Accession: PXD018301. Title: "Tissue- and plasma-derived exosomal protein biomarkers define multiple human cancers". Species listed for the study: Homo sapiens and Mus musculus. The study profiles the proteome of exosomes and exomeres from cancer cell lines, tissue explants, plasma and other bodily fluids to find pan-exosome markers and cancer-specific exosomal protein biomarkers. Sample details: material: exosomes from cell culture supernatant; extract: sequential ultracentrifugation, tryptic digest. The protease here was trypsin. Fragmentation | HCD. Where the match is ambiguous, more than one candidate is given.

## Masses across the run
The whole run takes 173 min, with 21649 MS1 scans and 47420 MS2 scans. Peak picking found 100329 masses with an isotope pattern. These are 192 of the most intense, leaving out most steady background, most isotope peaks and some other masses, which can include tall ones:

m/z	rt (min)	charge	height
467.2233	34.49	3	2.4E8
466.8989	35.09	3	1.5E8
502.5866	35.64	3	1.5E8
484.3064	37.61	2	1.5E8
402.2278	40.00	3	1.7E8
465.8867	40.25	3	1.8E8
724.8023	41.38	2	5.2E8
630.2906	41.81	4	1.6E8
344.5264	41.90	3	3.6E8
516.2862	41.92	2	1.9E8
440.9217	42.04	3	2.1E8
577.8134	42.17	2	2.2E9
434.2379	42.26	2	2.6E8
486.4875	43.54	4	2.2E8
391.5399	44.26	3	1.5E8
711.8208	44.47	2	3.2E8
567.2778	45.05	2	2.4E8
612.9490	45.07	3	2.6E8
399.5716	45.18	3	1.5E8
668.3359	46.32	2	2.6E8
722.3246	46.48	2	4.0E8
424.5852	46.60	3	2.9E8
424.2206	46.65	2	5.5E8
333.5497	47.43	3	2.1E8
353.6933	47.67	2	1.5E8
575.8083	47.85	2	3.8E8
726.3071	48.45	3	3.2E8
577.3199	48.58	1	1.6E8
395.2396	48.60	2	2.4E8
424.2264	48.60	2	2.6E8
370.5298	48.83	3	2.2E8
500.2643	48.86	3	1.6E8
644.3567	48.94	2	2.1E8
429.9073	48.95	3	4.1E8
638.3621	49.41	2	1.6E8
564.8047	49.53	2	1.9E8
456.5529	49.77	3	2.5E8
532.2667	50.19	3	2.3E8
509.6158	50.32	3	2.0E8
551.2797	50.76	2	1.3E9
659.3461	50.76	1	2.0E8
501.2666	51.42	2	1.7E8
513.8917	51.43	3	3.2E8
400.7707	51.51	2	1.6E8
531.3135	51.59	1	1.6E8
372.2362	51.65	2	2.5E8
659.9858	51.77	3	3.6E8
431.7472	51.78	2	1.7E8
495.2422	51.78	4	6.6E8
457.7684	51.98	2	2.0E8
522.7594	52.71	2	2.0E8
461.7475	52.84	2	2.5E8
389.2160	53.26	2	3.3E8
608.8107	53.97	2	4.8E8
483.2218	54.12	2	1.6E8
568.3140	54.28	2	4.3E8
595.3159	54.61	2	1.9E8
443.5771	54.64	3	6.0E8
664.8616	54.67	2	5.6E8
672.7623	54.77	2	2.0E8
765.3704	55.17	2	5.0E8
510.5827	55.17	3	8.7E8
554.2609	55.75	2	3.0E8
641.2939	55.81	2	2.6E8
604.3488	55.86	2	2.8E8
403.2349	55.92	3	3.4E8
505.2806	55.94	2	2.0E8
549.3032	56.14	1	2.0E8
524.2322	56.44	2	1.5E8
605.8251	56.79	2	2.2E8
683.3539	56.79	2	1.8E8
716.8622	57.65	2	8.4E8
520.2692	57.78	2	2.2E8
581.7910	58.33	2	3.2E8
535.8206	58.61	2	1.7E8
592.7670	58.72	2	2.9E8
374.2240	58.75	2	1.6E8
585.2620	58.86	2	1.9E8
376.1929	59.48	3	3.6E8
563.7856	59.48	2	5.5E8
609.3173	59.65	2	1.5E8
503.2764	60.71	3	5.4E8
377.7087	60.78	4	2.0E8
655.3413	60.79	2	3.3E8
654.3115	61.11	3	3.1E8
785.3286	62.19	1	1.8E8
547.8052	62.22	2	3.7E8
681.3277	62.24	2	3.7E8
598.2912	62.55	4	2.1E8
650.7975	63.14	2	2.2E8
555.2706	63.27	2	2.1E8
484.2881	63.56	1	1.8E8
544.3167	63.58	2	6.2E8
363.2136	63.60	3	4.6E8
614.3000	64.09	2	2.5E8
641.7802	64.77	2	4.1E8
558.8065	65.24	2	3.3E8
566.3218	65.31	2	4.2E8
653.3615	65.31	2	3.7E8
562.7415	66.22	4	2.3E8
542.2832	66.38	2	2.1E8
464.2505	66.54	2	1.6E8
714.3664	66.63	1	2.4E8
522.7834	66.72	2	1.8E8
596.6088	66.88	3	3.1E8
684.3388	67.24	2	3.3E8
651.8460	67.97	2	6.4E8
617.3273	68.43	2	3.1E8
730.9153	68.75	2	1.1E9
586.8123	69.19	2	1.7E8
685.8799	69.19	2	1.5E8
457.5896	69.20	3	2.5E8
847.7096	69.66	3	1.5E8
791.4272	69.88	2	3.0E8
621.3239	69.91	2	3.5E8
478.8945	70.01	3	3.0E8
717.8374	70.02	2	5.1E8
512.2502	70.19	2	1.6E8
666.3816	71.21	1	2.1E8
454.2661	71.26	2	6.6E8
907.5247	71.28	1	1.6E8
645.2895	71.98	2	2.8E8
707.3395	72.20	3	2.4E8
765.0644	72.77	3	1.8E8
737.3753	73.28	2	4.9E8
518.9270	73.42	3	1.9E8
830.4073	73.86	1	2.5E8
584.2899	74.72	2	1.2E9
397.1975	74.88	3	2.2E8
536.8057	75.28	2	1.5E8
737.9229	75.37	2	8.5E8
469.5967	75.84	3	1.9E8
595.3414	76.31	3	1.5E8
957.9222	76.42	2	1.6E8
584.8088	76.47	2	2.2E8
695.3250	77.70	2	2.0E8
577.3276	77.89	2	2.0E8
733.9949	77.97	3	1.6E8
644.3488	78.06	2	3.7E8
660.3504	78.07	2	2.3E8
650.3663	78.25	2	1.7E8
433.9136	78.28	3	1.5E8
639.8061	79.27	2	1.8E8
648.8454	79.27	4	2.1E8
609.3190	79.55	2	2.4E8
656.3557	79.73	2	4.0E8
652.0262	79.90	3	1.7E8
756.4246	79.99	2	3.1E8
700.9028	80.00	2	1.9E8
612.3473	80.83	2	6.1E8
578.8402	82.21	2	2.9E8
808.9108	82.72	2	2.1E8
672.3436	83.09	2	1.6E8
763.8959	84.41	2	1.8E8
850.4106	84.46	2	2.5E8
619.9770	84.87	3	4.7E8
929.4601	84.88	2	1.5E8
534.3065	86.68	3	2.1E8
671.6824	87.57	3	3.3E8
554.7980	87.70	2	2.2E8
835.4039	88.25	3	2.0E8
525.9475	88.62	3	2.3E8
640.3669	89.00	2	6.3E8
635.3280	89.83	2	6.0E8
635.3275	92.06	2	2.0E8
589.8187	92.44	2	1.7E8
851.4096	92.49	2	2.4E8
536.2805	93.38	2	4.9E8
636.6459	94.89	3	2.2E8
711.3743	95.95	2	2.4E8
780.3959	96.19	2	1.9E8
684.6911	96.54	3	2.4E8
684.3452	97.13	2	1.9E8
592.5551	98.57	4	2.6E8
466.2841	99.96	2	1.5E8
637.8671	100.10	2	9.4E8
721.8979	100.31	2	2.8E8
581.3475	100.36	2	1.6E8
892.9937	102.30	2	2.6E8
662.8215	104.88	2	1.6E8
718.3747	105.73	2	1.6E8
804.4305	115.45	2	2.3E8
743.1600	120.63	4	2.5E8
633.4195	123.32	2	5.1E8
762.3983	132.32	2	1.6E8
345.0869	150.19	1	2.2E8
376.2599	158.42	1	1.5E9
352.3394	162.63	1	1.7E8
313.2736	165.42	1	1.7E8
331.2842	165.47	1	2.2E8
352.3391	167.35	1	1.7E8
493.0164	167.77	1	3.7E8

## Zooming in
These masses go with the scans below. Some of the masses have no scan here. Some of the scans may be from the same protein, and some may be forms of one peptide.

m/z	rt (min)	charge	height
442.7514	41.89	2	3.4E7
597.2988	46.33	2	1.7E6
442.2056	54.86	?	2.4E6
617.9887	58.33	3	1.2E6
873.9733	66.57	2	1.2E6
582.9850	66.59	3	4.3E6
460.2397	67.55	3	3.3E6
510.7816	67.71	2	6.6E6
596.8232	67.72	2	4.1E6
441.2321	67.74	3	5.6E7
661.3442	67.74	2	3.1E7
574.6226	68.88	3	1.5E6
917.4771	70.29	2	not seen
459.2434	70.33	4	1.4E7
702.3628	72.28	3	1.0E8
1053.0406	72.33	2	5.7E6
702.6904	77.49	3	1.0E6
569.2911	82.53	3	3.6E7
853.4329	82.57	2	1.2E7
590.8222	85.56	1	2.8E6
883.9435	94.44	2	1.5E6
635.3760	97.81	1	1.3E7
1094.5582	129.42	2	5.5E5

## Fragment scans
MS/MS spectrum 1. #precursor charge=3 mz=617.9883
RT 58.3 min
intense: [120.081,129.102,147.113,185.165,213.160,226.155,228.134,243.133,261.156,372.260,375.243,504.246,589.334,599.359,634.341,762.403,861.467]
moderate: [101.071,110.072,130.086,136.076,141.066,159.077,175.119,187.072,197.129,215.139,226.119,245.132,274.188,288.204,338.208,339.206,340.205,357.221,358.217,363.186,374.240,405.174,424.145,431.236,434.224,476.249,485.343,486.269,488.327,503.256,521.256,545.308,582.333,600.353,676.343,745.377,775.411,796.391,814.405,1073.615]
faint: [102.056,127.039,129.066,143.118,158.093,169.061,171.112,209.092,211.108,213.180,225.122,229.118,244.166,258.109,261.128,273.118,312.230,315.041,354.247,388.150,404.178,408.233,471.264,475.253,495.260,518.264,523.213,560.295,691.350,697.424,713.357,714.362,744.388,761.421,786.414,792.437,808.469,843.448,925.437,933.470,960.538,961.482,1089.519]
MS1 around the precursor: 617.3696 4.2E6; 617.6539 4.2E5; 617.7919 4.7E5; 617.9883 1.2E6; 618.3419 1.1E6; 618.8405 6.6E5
Marked peaks:
mz,ion
147.113,y1 +K
372.260,y3 +PK
485.343,y4 +L
761.421,y6 +M(+15.99)E
187.072,b2 +AD
258.109,b3 +A
713.357,b7
814.405,b8 +T
961.482,b9 +F
129.102,y1-H2O
130.086,y1-NH3
354.247,y3-H2O
697.424,y6-CH4SO
744.388,y6-NH3
560.295,y9-H2O++
169.061,b2-H2O
796.391,b8-H2O
159.077,a2
786.414,a8
101.071,immonium Q
102.056,immonium E
120.081,immonium F
714.362,b7 isotope
Best candidate: ADAVREATFQM(+15.99)ELPKK with an M+2 precursor
How sure: 90%
From: Inter-alpha-trypsin inhibitor heavy chain H4 (ITIH4, Q3T052, Bos taurus), a common contaminant

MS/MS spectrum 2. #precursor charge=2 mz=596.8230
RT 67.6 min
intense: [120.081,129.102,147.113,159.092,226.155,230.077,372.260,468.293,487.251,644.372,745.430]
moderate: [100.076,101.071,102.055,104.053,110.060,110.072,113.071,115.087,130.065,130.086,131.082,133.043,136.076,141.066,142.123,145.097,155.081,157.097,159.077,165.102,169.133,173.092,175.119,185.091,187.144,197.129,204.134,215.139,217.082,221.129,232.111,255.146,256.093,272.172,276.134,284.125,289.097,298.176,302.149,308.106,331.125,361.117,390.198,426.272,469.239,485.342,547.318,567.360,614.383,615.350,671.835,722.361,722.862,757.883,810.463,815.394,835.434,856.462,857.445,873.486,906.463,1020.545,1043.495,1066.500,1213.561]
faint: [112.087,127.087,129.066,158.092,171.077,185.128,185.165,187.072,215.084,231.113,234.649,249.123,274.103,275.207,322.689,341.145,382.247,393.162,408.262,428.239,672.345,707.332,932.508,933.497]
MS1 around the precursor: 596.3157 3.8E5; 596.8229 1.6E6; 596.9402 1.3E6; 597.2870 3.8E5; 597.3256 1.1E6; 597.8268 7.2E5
Marked peaks:
mz,ion
147.113,y1 +K
275.207,y2 +K
372.260,y3 +P
485.342,y4 +L
614.383,y5 +E
745.430,y6 +M
873.486,y7 +Q
1020.545,y8 +F
173.092,b2 +AT
129.102,y1-H2O
130.086,y1-NH3
856.462,y7-NH3
428.239,y7-H2O++
155.081,b2-H2O
302.149,b3-H2O
145.097,a2
101.071,immonium Q
102.055,immonium E
104.053,immonium M
120.081,immonium F
Best candidate: ATFQMELPKK
How sure: 99%
From: Inter-alpha-trypsin inhibitor heavy chain H4 (ITIH4, Q3T052, Bos taurus), a common contaminant

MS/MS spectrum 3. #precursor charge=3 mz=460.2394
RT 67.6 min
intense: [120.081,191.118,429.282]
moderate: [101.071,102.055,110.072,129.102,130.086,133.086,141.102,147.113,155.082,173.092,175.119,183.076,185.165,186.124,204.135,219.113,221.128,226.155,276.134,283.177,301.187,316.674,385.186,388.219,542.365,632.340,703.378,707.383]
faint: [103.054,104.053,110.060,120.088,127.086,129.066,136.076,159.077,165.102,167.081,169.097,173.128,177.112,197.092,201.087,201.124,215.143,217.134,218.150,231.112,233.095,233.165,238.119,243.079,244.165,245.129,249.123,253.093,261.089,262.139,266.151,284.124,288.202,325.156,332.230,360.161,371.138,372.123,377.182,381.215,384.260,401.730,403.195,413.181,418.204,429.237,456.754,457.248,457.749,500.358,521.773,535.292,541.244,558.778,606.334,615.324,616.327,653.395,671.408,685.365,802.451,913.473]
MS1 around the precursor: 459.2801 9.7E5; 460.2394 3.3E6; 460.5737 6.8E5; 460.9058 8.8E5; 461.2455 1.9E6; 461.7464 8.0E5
Marked peaks:
mz,ion
147.113,y1 +K
332.230,y2 +K(+57.02)
429.282,y3 +P
215.143,y3++
542.365,y4 +L
671.408,y5 +E
802.451,y6 +M
401.730,y6++
201.087,b2 +EA
129.102,y1-H2O
130.086,y1-NH3
653.395,y5-H2O
913.473,y7-NH3
456.754,y7-H2O++
457.248,y7-NH3++
616.327,y10-H2O++
183.076,b2-H2O
284.124,b3-H2O
102.055,a1
173.092,a2
377.182,TFQ internal
101.071,immonium Q
104.053,immonium M
120.081,immonium F
457.749,y7-NH3++ isotope
Best candidate: EATFQMELPK(+57.02)K
How sure: 75%
From: Inter-alpha-trypsin inhibitor heavy chain H4 (ITIH4, Q3T052, Bos taurus), a common contaminant, if the peptide is right

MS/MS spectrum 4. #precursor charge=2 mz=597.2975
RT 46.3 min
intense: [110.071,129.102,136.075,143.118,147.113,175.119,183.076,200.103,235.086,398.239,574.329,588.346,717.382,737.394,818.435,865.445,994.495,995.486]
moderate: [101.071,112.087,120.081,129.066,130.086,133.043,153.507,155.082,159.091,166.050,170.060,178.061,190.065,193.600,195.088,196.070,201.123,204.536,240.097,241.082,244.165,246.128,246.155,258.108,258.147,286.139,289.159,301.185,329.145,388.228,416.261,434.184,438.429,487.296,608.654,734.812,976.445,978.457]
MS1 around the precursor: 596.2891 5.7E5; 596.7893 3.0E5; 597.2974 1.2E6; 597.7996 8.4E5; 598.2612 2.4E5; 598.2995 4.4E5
Marked peaks:
mz,ion
175.119,y1 +R
246.155,y2 +A
416.261,y4 +AV
487.296,y5 +A
574.329,y6 +S
737.394,y7 +Y
865.445,y8 +Q
994.495,y9 +E
200.103,b2 +AQ
329.145,b3 +E
183.076,b2-NH3
101.071,immonium Q
112.087,immonium R-NH3
136.075,immonium Y
Best candidate: AQEQYSAAVAR
How sure: 99%
From: Inter-alpha-trypsin inhibitor heavy chain H4 (ITIH4, Q3T052, Bos taurus), a common contaminant

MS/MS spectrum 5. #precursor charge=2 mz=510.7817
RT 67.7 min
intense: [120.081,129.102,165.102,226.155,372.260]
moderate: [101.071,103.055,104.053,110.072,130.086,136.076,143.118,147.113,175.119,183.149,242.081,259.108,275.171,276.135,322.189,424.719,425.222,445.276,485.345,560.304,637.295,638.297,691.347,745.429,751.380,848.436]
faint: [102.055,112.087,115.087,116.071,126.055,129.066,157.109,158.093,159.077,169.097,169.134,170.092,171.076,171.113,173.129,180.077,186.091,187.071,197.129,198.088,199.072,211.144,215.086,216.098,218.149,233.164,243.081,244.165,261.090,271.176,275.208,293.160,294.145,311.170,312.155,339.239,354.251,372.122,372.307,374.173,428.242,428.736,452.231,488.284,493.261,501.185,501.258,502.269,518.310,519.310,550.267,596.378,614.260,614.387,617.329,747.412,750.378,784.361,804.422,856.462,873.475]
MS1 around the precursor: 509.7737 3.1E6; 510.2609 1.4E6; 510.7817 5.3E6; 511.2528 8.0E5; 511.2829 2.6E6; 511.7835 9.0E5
Compared with scan 2, the neutral mass is about 172.08 Da lighter. The two peak together, so the shorter may have broken off the longer in the ion source. Shared peaks include scan 2's y1, y2, y3, y4, y5 and y6.
Marked peaks:
mz,ion
147.113,y1 +K
275.208,y2 +K
372.260,y3 +P
485.345,y4 +L
614.387,y5 +E
745.429,y6 +M
276.135,b2 +FQ
129.102,y1-H2O
130.086,y1-NH3
354.251,y3-H2O
596.378,y5-H2O
856.462,y7-NH3
428.242,y7-H2O++
428.736,y7-NH3++
259.108,b2-NH3
502.269,parent-NH3++
339.239,LPK internal
374.173,MEL internal
101.071,immonium Q
102.055,immonium E
104.053,immonium M
120.081,immonium F
Best candidate: FQMELPKK
How sure: 99%
From: Inter-alpha-trypsin inhibitor heavy chain H4 (ITIH4, Q3T052, Bos taurus), a common contaminant

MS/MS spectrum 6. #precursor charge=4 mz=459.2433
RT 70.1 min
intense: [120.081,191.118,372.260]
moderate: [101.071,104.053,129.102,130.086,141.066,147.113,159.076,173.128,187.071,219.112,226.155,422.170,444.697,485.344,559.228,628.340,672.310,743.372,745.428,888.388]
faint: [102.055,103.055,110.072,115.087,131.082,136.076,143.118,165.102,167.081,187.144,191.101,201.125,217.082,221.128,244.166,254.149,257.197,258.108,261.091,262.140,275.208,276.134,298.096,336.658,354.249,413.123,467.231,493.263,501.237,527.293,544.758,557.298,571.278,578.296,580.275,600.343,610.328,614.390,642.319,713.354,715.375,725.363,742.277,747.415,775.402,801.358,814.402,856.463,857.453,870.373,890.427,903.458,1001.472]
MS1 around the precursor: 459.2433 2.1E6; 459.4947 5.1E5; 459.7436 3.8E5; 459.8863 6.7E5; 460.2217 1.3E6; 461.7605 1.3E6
Compared with scan 2, the neutral mass is about 641.31 Da heavier. Recurring here: that scan's y1, y2, y3, y4, y5 and y6. Moved by the same mass: that scan's b2 to 814.402 (b8 here).
Marked peaks:
mz,ion
147.113,y1 +K
275.208,y2 +K
372.260,y3 +P
485.344,y4 +L
614.390,y5 +E
745.428,y6 +M
493.263,y12+++
187.071,b2 +AD
258.108,b3 +A
642.319,b6 +VRE
713.354,b7 +A
814.402,b8 +T
129.102,y1-H2O
130.086,y1-NH3
257.197,y2-H2O
354.249,y3-H2O
856.463,y7-NH3
159.076,a2
226.155,PK internal
261.091,ME internal
276.134,FQ internal
101.071,immonium Q
102.055,immonium E
104.053,immonium M
120.081,immonium F
Best candidate: ADAVREATFQMELPKK
How sure: 99%
From: Inter-alpha-trypsin inhibitor heavy chain H4 (ITIH4, Q3T052, Bos taurus), a common contaminant

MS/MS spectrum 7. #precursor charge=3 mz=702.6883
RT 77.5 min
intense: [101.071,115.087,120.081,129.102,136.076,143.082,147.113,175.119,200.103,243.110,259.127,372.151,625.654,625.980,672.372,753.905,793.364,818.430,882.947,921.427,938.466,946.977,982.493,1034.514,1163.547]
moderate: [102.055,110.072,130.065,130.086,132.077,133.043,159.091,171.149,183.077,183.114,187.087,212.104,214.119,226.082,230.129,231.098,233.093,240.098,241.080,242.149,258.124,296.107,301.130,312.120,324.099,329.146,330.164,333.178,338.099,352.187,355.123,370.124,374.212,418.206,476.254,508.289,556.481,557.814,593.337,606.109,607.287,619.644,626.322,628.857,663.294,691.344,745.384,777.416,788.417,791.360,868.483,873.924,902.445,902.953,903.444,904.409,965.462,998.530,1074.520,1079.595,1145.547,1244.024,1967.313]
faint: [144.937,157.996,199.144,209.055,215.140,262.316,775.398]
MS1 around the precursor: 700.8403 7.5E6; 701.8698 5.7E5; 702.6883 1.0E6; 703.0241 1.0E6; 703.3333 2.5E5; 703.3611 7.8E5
Marked peaks:
mz,ion
175.119,y1 +R
508.289,y10++
593.337,y12++ +AV
628.857,y13++ +A
672.372,y14++ +S
753.905,y15++ +Y
818.430,y16++ +Q(+0.98)
882.947,y17++ +E
946.977,y18++ +Q
982.493,y19++ +A
143.082,b2 +AA
214.119,b3 +A
998.530,y10-NH3
745.384,y15-NH3++
938.466,y18-NH3++
115.087,a2
200.103,AQ internal
242.149,AAV internal
329.146,AQE internal
101.071,immonium Q
102.055,immonium E
136.076,immonium Y
Best candidate: AAAQEQ(+0.98)YSAAVARGESAGLVR
How sure: 99%
From: Inter-alpha-trypsin inhibitor heavy chain H4 (ITIH4, Q3T052, Bos taurus), a common contaminant

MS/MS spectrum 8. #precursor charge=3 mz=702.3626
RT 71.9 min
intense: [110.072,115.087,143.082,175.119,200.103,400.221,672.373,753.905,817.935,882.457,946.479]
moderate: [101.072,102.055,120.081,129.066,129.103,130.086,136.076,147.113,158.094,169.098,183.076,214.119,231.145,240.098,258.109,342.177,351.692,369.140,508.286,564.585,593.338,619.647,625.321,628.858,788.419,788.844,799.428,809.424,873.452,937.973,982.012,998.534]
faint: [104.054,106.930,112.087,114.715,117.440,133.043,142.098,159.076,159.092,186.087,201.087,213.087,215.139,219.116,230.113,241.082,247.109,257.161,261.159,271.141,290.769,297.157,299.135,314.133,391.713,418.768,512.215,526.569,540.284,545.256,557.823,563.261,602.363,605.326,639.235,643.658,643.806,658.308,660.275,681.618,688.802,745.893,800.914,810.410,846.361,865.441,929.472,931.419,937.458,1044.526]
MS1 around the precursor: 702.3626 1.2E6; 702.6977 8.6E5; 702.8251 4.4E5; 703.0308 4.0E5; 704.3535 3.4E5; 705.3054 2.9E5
Compared with scan 7, the neutral mass is about 0.98 Da lighter. The peaks in common include scan 7's b2, b3, y1, y10++, y12++, y13++, y14++ and y15++. Shifted by that mass, divided by the ion's charge: scan 7's y16++ to 817.935, y17++ to 882.457, y18++ to 946.479, y19++ to 982.012.
Marked peaks:
mz,ion
175.119,y1 +R
602.363,y6
508.286,y10++
557.823,y11++ +V
593.338,y12++ +A
628.858,y13++ +A
672.373,y14++ +S
753.905,y15++ +Y
817.935,y16++ +Q
882.457,y17++ +E
946.479,y18++ +Q
982.012,y19++ +A
143.082,b2 +AA
214.119,b3 +A
342.177,b4 +Q
158.094,y1-NH3
257.161,y2-NH3
998.534,y10-NH3
809.424,y16-NH3++
873.452,y17-H2O++
937.973,y18-NH3++
115.087,a2
129.066,AG internal
159.076,SA internal
200.103,AQ internal
230.113,SAA internal
240.098,QE-H2O internal
258.109,QE internal
271.141,AAQ internal
101.072,immonium Q
102.055,immonium E
112.087,immonium R-NH3
136.076,immonium Y
Best candidate: AAAQEQYSAAVARGESAGLVR
How sure: 99%
From: Inter-alpha-trypsin inhibitor heavy chain H4 (ITIH4, Q3T052, Bos taurus), a common contaminant

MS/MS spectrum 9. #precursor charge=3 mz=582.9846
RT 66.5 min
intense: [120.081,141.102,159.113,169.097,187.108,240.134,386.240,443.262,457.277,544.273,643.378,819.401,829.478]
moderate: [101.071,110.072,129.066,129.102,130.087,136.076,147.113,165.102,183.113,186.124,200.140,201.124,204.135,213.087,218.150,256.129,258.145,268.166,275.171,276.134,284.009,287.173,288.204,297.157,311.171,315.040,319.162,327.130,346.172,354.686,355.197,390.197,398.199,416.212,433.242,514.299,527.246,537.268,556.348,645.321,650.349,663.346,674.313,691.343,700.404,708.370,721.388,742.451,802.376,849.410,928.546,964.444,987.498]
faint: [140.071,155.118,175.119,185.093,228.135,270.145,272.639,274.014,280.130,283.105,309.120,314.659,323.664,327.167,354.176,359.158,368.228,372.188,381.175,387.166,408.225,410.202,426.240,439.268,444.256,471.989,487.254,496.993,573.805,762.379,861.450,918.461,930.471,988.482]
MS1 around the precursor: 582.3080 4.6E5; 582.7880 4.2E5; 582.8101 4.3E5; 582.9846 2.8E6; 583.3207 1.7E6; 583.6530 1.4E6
Marked peaks:
mz,ion
147.113,y1 +K
218.150,y2 +A
386.240,y4 +PA
457.277,y5 +A
556.348,y6 +V
643.378,y7 +S
742.451,y8 +V
829.478,y9 +S
928.546,y10 +V
186.124,b1 +(+57.02)-K
287.173,b2 +T
416.212,b3 +E
544.273,b4 +Q
272.639,b4++
691.343,b5 +F
346.172,b5++
819.401,b6 +Q
410.202,b6++
918.461,b7 +V
129.102,y1-H2O
130.087,y1-NH3
200.140,y2-H2O
201.124,y2-NH3
368.228,y4-H2O
270.145,b2-NH3
398.199,b3-H2O
527.246,b4-NH3
674.313,b5-NH3
802.376,b6-NH3
987.498,b8-H2O
988.482,b8-NH3
663.346,a5
141.102,AP-CO internal
159.113,VS-CO internal
169.097,AP internal
187.108,VS internal
228.135,QV internal
240.134,APA internal
258.145,SVA internal
268.166,VAP internal
276.134,QF internal
311.171,APAA internal
355.197,SVAP internal
359.158,TEQ internal
101.071,immonium Q
120.081,immonium F
Best candidate: (+57.02)-KTEQFQVSVSVAPAAK
How sure: 85%
Next best: K(+57.02)TEQFQVSVSVAPAAK - 5%
Too few site-determining ions to place the modification firmly.
From: Inter-alpha-trypsin inhibitor heavy chain H4 (ITIH4, Q3T052, Bos taurus), a common contaminant

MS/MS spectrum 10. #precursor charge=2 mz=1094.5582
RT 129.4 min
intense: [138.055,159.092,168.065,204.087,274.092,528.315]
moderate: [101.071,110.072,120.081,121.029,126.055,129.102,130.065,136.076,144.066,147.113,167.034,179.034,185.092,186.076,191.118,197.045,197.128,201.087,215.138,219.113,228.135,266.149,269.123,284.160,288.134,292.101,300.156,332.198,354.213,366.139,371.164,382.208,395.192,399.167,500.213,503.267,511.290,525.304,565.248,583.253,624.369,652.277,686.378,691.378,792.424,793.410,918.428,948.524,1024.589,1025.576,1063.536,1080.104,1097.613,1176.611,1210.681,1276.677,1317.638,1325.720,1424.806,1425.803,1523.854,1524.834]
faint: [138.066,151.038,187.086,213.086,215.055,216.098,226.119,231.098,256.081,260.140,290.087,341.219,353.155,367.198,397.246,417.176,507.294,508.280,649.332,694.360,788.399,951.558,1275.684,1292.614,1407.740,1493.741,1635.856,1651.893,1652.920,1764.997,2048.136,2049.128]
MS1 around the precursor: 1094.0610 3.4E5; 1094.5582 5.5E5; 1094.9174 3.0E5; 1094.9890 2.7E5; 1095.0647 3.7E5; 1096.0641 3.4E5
Marked peaks:
mz,ion
147.113,y1 +K
528.315,y5
691.378,y6 +Y
792.424,y7 +T
948.524,y9 +GV
1063.536,y10 +D
1176.611,y11 +I
1275.684,y12 +V
1493.741,y14 +SM
219.113,b2 +AF
332.198,b3 +I
694.360,b6 +TNF
129.102,y1-H2O
511.290,y5-NH3
191.118,a2
120.081,immonium F
136.076,immonium Y
1276.677,y12 isotope
Best candidate: AFITNFSMVIDGVTYPGNIK with an M+1 precursor
How sure: 85%
Next best: AFITN(+0.98)FSMVIDGVTYPGNIK - 10%
A deamidated peptide is hard to tell from a heavier isotope of the unmodified one.
From: Inter-alpha-trypsin inhibitor heavy chain H4 (ITIH4, Q3T052, Bos taurus), a common contaminant

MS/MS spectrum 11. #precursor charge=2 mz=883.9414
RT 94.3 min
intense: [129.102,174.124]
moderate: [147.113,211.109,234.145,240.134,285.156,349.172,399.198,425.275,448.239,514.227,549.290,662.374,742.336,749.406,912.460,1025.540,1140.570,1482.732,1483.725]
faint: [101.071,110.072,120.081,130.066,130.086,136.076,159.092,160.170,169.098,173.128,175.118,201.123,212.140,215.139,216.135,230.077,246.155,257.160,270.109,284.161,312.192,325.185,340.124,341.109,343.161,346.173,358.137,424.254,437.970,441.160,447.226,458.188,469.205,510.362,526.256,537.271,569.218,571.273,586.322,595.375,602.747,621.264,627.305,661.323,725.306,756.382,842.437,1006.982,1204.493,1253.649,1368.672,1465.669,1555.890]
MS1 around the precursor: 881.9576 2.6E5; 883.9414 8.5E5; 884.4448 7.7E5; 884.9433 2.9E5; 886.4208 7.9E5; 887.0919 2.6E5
Marked peaks:
mz,ion
147.113,y1 +K
234.145,y2 +S
349.172,y3 +D
448.239,y4 +V
549.290,y5 +T
662.374,y6 +L
749.406,y7 +S
912.460,y8 +Y
1025.540,y9 +I
1140.570,y10 +D
1253.649,y11 +I
1368.672,y12 +D
1482.732,y13 +N
285.156,b2 +(+57.02)-VQ
399.198,b3 +N
514.227,b4 +D
627.305,b5 +I
742.336,b6 +D
130.086,y1-NH3
216.135,y2-H2O
725.306,b6-NH3
129.102,a1
257.160,a2
173.128,SL-CO internal
201.123,SL internal
215.139,LT internal
230.077,ND internal
343.161,NDI internal
358.137,QND internal
458.188,NDID internal
101.071,immonium Q
136.076,immonium Y
1483.725,y13 isotope
Best candidate: (+57.02)-VQNDIDIYSLTVDSK
How sure: 70%
From: Inter-alpha-trypsin inhibitor heavy chain H4 (ITIH4, Q3T052, Bos taurus), a common contaminant, if the peptide is right

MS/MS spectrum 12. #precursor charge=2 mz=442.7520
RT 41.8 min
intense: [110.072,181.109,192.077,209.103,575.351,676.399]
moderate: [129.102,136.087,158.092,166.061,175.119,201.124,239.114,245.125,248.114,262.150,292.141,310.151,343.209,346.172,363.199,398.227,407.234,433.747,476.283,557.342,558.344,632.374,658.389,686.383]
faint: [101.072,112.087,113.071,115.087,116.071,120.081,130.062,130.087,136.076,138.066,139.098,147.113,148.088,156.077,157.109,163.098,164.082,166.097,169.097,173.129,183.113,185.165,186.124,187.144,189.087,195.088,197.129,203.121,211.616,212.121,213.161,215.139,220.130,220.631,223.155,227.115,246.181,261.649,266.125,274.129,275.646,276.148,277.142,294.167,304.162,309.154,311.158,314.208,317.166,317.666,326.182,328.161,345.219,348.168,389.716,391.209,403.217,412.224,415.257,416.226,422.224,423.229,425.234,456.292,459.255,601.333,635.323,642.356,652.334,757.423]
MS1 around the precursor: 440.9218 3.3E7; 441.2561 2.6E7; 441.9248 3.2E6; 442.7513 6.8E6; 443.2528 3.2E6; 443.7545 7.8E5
Marked peaks:
mz,ion
175.119,y1 +R
262.150,y2 +S
363.199,y3 +T
476.283,y4 +I
575.351,y5 +V
676.399,y6 +T
407.234,y7++ +H
209.103,b2 +AH
310.151,b3 +T
157.109,y1-H2O
158.092,y1-NH3
245.125,y2-NH3
346.172,y3-NH3
459.255,y4-NH3
557.342,y5-H2O
658.389,y6-H2O
398.227,y7-H2O++
292.141,b3-H2O
391.209,b4-H2O
181.109,a2
433.747,parent-H2O++
173.129,TV-CO internal
183.113,TV-H2O internal
185.165,VI-CO internal
187.144,IT-CO internal
189.087,TS internal
197.129,IT-H2O internal
201.124,TV internal
213.161,VI internal
215.139,IT internal
239.114,HT internal
314.208,TVI internal
415.257,TVIT internal
110.072,immonium H
112.087,immonium R-NH3
Best candidate: AHTVITSR
How sure: 99%
From: Inter-alpha-trypsin inhibitor heavy chain H4 (ITIH4, Q3T052, Bos taurus), a common contaminant

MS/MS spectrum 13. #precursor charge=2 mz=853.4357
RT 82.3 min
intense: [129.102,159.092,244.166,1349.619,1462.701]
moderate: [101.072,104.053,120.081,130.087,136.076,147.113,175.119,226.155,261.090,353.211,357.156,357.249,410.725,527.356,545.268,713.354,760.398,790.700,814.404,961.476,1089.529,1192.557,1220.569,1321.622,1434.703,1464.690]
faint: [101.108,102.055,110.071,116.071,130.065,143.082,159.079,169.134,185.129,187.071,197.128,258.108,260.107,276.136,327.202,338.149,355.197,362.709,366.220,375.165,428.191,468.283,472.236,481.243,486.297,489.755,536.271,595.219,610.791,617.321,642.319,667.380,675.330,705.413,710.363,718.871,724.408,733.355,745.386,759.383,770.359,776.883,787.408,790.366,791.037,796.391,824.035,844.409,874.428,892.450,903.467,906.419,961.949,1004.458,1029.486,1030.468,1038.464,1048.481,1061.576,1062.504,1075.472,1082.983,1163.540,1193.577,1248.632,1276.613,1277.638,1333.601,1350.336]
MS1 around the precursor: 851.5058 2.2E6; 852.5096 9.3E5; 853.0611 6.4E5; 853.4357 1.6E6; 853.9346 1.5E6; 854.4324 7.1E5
Relative to scan 6, this peptide measures about 128.09 Da lighter. Shared peaks include that scan's b2, b3, b6, b7, b8 and y1. Moved by the same mass: scan 6's y3 to 244.166 (y2 here), y4 to 357.249 (y3 here), y5 to 486.297 (y4 here).
Marked peaks:
mz,ion
147.113,y1 +K
244.166,y2 +P
357.249,y3 +L
486.297,y4 +E
617.321,y5 +M
745.386,y6 +Q
892.450,y7 +F
1193.577,y10 +EAT
760.398,y13++ +AVR
187.071,b2 +AD
258.108,b3 +A
642.319,b6 +VRE
713.354,b7 +A
814.404,b8 +T
961.476,b9 +F
481.243,b9++
1089.529,b10 +Q
545.268,b10++
1220.569,b11 +M
610.791,b11++
1349.619,b12 +E
1462.701,b13 +L
129.102,y1-H2O
130.087,y1-NH3
226.155,y2-H2O
468.283,y4-H2O
796.391,b8-H2O
472.236,b9-H2O++
536.271,b10-H2O++
159.079,a2
1321.622,a12
1434.703,a13
260.107,QM internal
261.090,ME internal
276.136,FQ internal
101.072,immonium Q
101.108,immonium K
102.055,immonium E
104.053,immonium M
120.081,immonium F
Best candidate: ADAVREATFQMELPK
How sure: 99%
From: Inter-alpha-trypsin inhibitor heavy chain H4 (ITIH4, Q3T052, Bos taurus), a common contaminant

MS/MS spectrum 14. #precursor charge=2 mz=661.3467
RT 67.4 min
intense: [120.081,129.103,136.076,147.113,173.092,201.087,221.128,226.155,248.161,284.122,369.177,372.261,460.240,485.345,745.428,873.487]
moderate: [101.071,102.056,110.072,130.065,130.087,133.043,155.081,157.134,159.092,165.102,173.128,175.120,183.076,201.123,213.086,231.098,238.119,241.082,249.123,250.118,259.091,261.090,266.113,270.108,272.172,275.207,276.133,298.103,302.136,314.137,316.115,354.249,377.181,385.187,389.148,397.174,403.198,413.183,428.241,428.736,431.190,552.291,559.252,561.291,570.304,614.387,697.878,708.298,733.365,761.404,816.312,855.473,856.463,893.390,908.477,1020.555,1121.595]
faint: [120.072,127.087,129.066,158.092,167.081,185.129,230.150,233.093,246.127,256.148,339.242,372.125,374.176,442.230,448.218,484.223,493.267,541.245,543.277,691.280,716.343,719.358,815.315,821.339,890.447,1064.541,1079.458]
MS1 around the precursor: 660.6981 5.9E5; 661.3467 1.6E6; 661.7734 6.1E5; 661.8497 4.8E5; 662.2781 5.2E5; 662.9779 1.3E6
Relative to scan 2, this peptide measures about 129.05 Da heavier. The two peak together, so the shorter may have broken off the longer in the ion source. Shared peaks include scan 2's y1, y2, y3, y4, y5, y6, y7 and y8. Moved by the same mass: that scan's b2 to 302.136 (b3 here).
Marked peaks:
mz,ion
147.113,y1 +K
275.207,y2 +K
372.261,y3 +P
485.345,y4 +L
614.387,y5 +E
745.428,y6 +M
873.487,y7 +Q
1020.555,y8 +F
1121.595,y9 +T
201.087,b2 +EA
302.136,b3 +T
708.298,b6 +FQM
129.103,y1-H2O
130.087,y1-NH3
354.249,y3-H2O
855.473,y7-H2O
856.463,y7-NH3
428.241,y7-H2O++
428.736,y7-NH3++
183.076,b2-H2O
284.122,b3-H2O
431.190,b4-H2O
559.252,b5-H2O
691.280,b6-NH3
102.056,a1
173.092,a2
221.128,TF-CO internal
226.155,PK internal
233.093,ME-CO internal
249.123,TF internal
261.090,ME internal
276.133,FQ internal
374.176,MEL internal
377.181,TFQ internal
389.148,QME internal
448.218,ATFQ internal
101.071,immonium Q
120.081,immonium F
Best candidate: EATFQMELPKK
How sure: 99%
From: Inter-alpha-trypsin inhibitor heavy chain H4 (ITIH4, Q3T052, Bos taurus), a common contaminant

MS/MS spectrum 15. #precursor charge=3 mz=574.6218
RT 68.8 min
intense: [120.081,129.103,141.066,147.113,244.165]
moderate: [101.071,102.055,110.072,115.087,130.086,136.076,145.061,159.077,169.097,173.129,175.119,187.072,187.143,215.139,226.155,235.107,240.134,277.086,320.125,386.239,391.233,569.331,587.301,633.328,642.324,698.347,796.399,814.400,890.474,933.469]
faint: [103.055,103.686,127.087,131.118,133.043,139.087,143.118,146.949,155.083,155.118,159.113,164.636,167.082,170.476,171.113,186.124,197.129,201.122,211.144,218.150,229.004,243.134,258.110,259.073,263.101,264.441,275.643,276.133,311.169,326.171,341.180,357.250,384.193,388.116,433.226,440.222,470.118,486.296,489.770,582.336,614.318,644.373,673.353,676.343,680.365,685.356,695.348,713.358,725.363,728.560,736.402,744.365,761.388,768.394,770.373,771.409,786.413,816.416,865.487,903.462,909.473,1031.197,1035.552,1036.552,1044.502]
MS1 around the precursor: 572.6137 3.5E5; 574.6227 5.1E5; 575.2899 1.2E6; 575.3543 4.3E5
Relative to scan 13, the neutral mass is about 15.99 Da heavier. Recurring here: that scan's b3, b6, b7, b8, y1, y2, y3 and y4. Shifted by that mass, divided by the ion's charge: that scan's y6 to 761.388, y13++ to 768.394.
Marked peaks:
mz,ion
147.113,y1 +K
244.165,y2 +P
357.250,y3 +L
486.296,y4 +E
633.328,y5 +M(+15.99)
761.388,y6 +Q
768.394,y13++
187.072,b2 +AD
258.110,b3 +A
642.324,b6 +VRE
713.358,b7 +A
814.400,b8 +T
129.103,y1-H2O
130.086,y1-NH3
226.155,y2-H2O
569.331,y5-CH4SO
744.365,y6-NH3
736.402,y13-CH4SO++
695.348,b7-H2O
796.399,b8-H2O
159.077,a2
786.413,a8
143.118,AV-CO internal
171.113,AV internal
211.144,LP internal
215.139,EL-CO internal
243.134,EL internal
259.073,M(+15.99)E-H2O internal
276.133,FQ internal
277.086,M(+15.99)E internal
101.071,immonium Q
102.055,immonium E
120.081,immonium F
Best candidate: ADAVREATFQM(+15.99)ELPK
How sure: 99%
From: Inter-alpha-trypsin inhibitor heavy chain H4 (ITIH4, Q3T052, Bos taurus), a common contaminant

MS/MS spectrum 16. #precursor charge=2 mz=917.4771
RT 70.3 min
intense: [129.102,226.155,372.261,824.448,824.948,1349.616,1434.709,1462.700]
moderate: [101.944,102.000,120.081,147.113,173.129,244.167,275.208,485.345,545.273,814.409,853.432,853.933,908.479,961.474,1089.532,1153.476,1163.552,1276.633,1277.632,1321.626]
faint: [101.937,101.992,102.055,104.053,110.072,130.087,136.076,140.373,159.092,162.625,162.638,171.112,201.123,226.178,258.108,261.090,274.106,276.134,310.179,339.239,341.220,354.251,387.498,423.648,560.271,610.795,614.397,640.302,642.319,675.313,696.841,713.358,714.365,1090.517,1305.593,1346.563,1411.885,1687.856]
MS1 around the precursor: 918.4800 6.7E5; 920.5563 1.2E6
Same neutral mass as scan 6, at another charge and at about the same time. Recurring here: that scan's b3, b6, b7, b8, y1, y2, y3 and y4.
Marked peaks:
mz,ion
147.113,y1 +K
275.208,y2 +K
372.261,y3 +P
485.345,y4 +L
824.448,y14++
258.108,b3 +ADA
642.319,b6 +VRE
713.358,b7 +A
814.409,b8 +T
961.474,b9 +F
1089.532,b10 +Q
545.273,b10++
610.795,b11++ +M
1349.616,b12 +E
675.313,b12++
1462.700,b13 +L
1687.856,b15 +PK
129.102,y1-H2O
130.087,y1-NH3
354.251,y3-H2O
1321.626,a12
1434.709,a13
908.479,parent-H2O++
171.112,AV internal
226.155,PK internal
261.090,ME internal
276.134,FQ internal
339.239,LPK internal
102.055,immonium E
104.053,immonium M
120.081,immonium F
824.948,y14++ isotope
Best candidate: ADAVREATFQMELPKK
How sure: 99%
From: Inter-alpha-trypsin inhibitor heavy chain H4 (ITIH4, Q3T052, Bos taurus), a common contaminant

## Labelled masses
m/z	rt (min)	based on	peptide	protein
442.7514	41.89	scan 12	AHTVITSR	ITIH4 of Bos taurus, a contaminant
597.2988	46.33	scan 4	AQEQYSAAVAR	ITIH4 of Bos taurus, a contaminant
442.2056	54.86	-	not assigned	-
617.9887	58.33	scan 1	ADAVREATFQM(+15.99)ELPKK with an M+2 precursor	ITIH4 of Bos taurus, a contaminant
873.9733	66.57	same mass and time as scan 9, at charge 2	(+57.02)-KTEQFQVSVSVAPAAK (site uncertain)	ITIH4 of Bos taurus, a contaminant
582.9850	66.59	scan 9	(+57.02)-KTEQFQVSVSVAPAAK (site uncertain)	ITIH4 of Bos taurus, a contaminant
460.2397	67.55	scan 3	EATFQMELPK(+57.02)K (uncertain)	ITIH4 of Bos taurus, a contaminant, if the peptide is right
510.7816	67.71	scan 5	FQMELPKK	ITIH4 of Bos taurus, a contaminant
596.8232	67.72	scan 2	ATFQMELPKK	ITIH4 of Bos taurus, a contaminant
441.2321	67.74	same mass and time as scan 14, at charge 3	EATFQMELPKK	ITIH4 of Bos taurus, a contaminant
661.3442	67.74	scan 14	EATFQMELPKK	ITIH4 of Bos taurus, a contaminant
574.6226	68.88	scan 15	ADAVREATFQM(+15.99)ELPK	ITIH4 of Bos taurus, a contaminant
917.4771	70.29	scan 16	ADAVREATFQMELPKK	ITIH4 of Bos taurus, a contaminant
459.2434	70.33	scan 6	ADAVREATFQMELPKK	ITIH4 of Bos taurus, a contaminant
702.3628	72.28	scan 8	AAAQEQYSAAVARGESAGLVR	ITIH4 of Bos taurus, a contaminant
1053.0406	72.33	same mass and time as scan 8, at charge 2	AAAQEQYSAAVARGESAGLVR	ITIH4 of Bos taurus, a contaminant
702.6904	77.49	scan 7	AAAQEQ(+0.98)YSAAVARGESAGLVR	ITIH4 of Bos taurus, a contaminant
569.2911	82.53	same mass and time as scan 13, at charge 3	ADAVREATFQMELPK	ITIH4 of Bos taurus, a contaminant
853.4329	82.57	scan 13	ADAVREATFQMELPK	ITIH4 of Bos taurus, a contaminant
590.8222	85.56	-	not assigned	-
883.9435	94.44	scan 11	(+57.02)-VQNDIDIYSLTVDSK (uncertain)	ITIH4 of Bos taurus, a contaminant, if the peptide is right
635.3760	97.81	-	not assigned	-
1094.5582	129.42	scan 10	AFITNFSMVIDGVTYPGNIK with an M+1 precursor	ITIH4 of Bos taurus, a contaminant

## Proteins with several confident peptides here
- Scans 1, 2, 4, 5, 6, 7, 8, 9, 10, 12, 13, 14, 15 and 16: 10 peptides of Inter-alpha-trypsin inhibitor heavy chain H4 (ITIH4, Q3T052, Bos taurus), a common contaminant. These scans cover residues 50-57, 62-97, 100-120 and 125-140 of its 916 residues. Scans 3 and 11 may belong here too.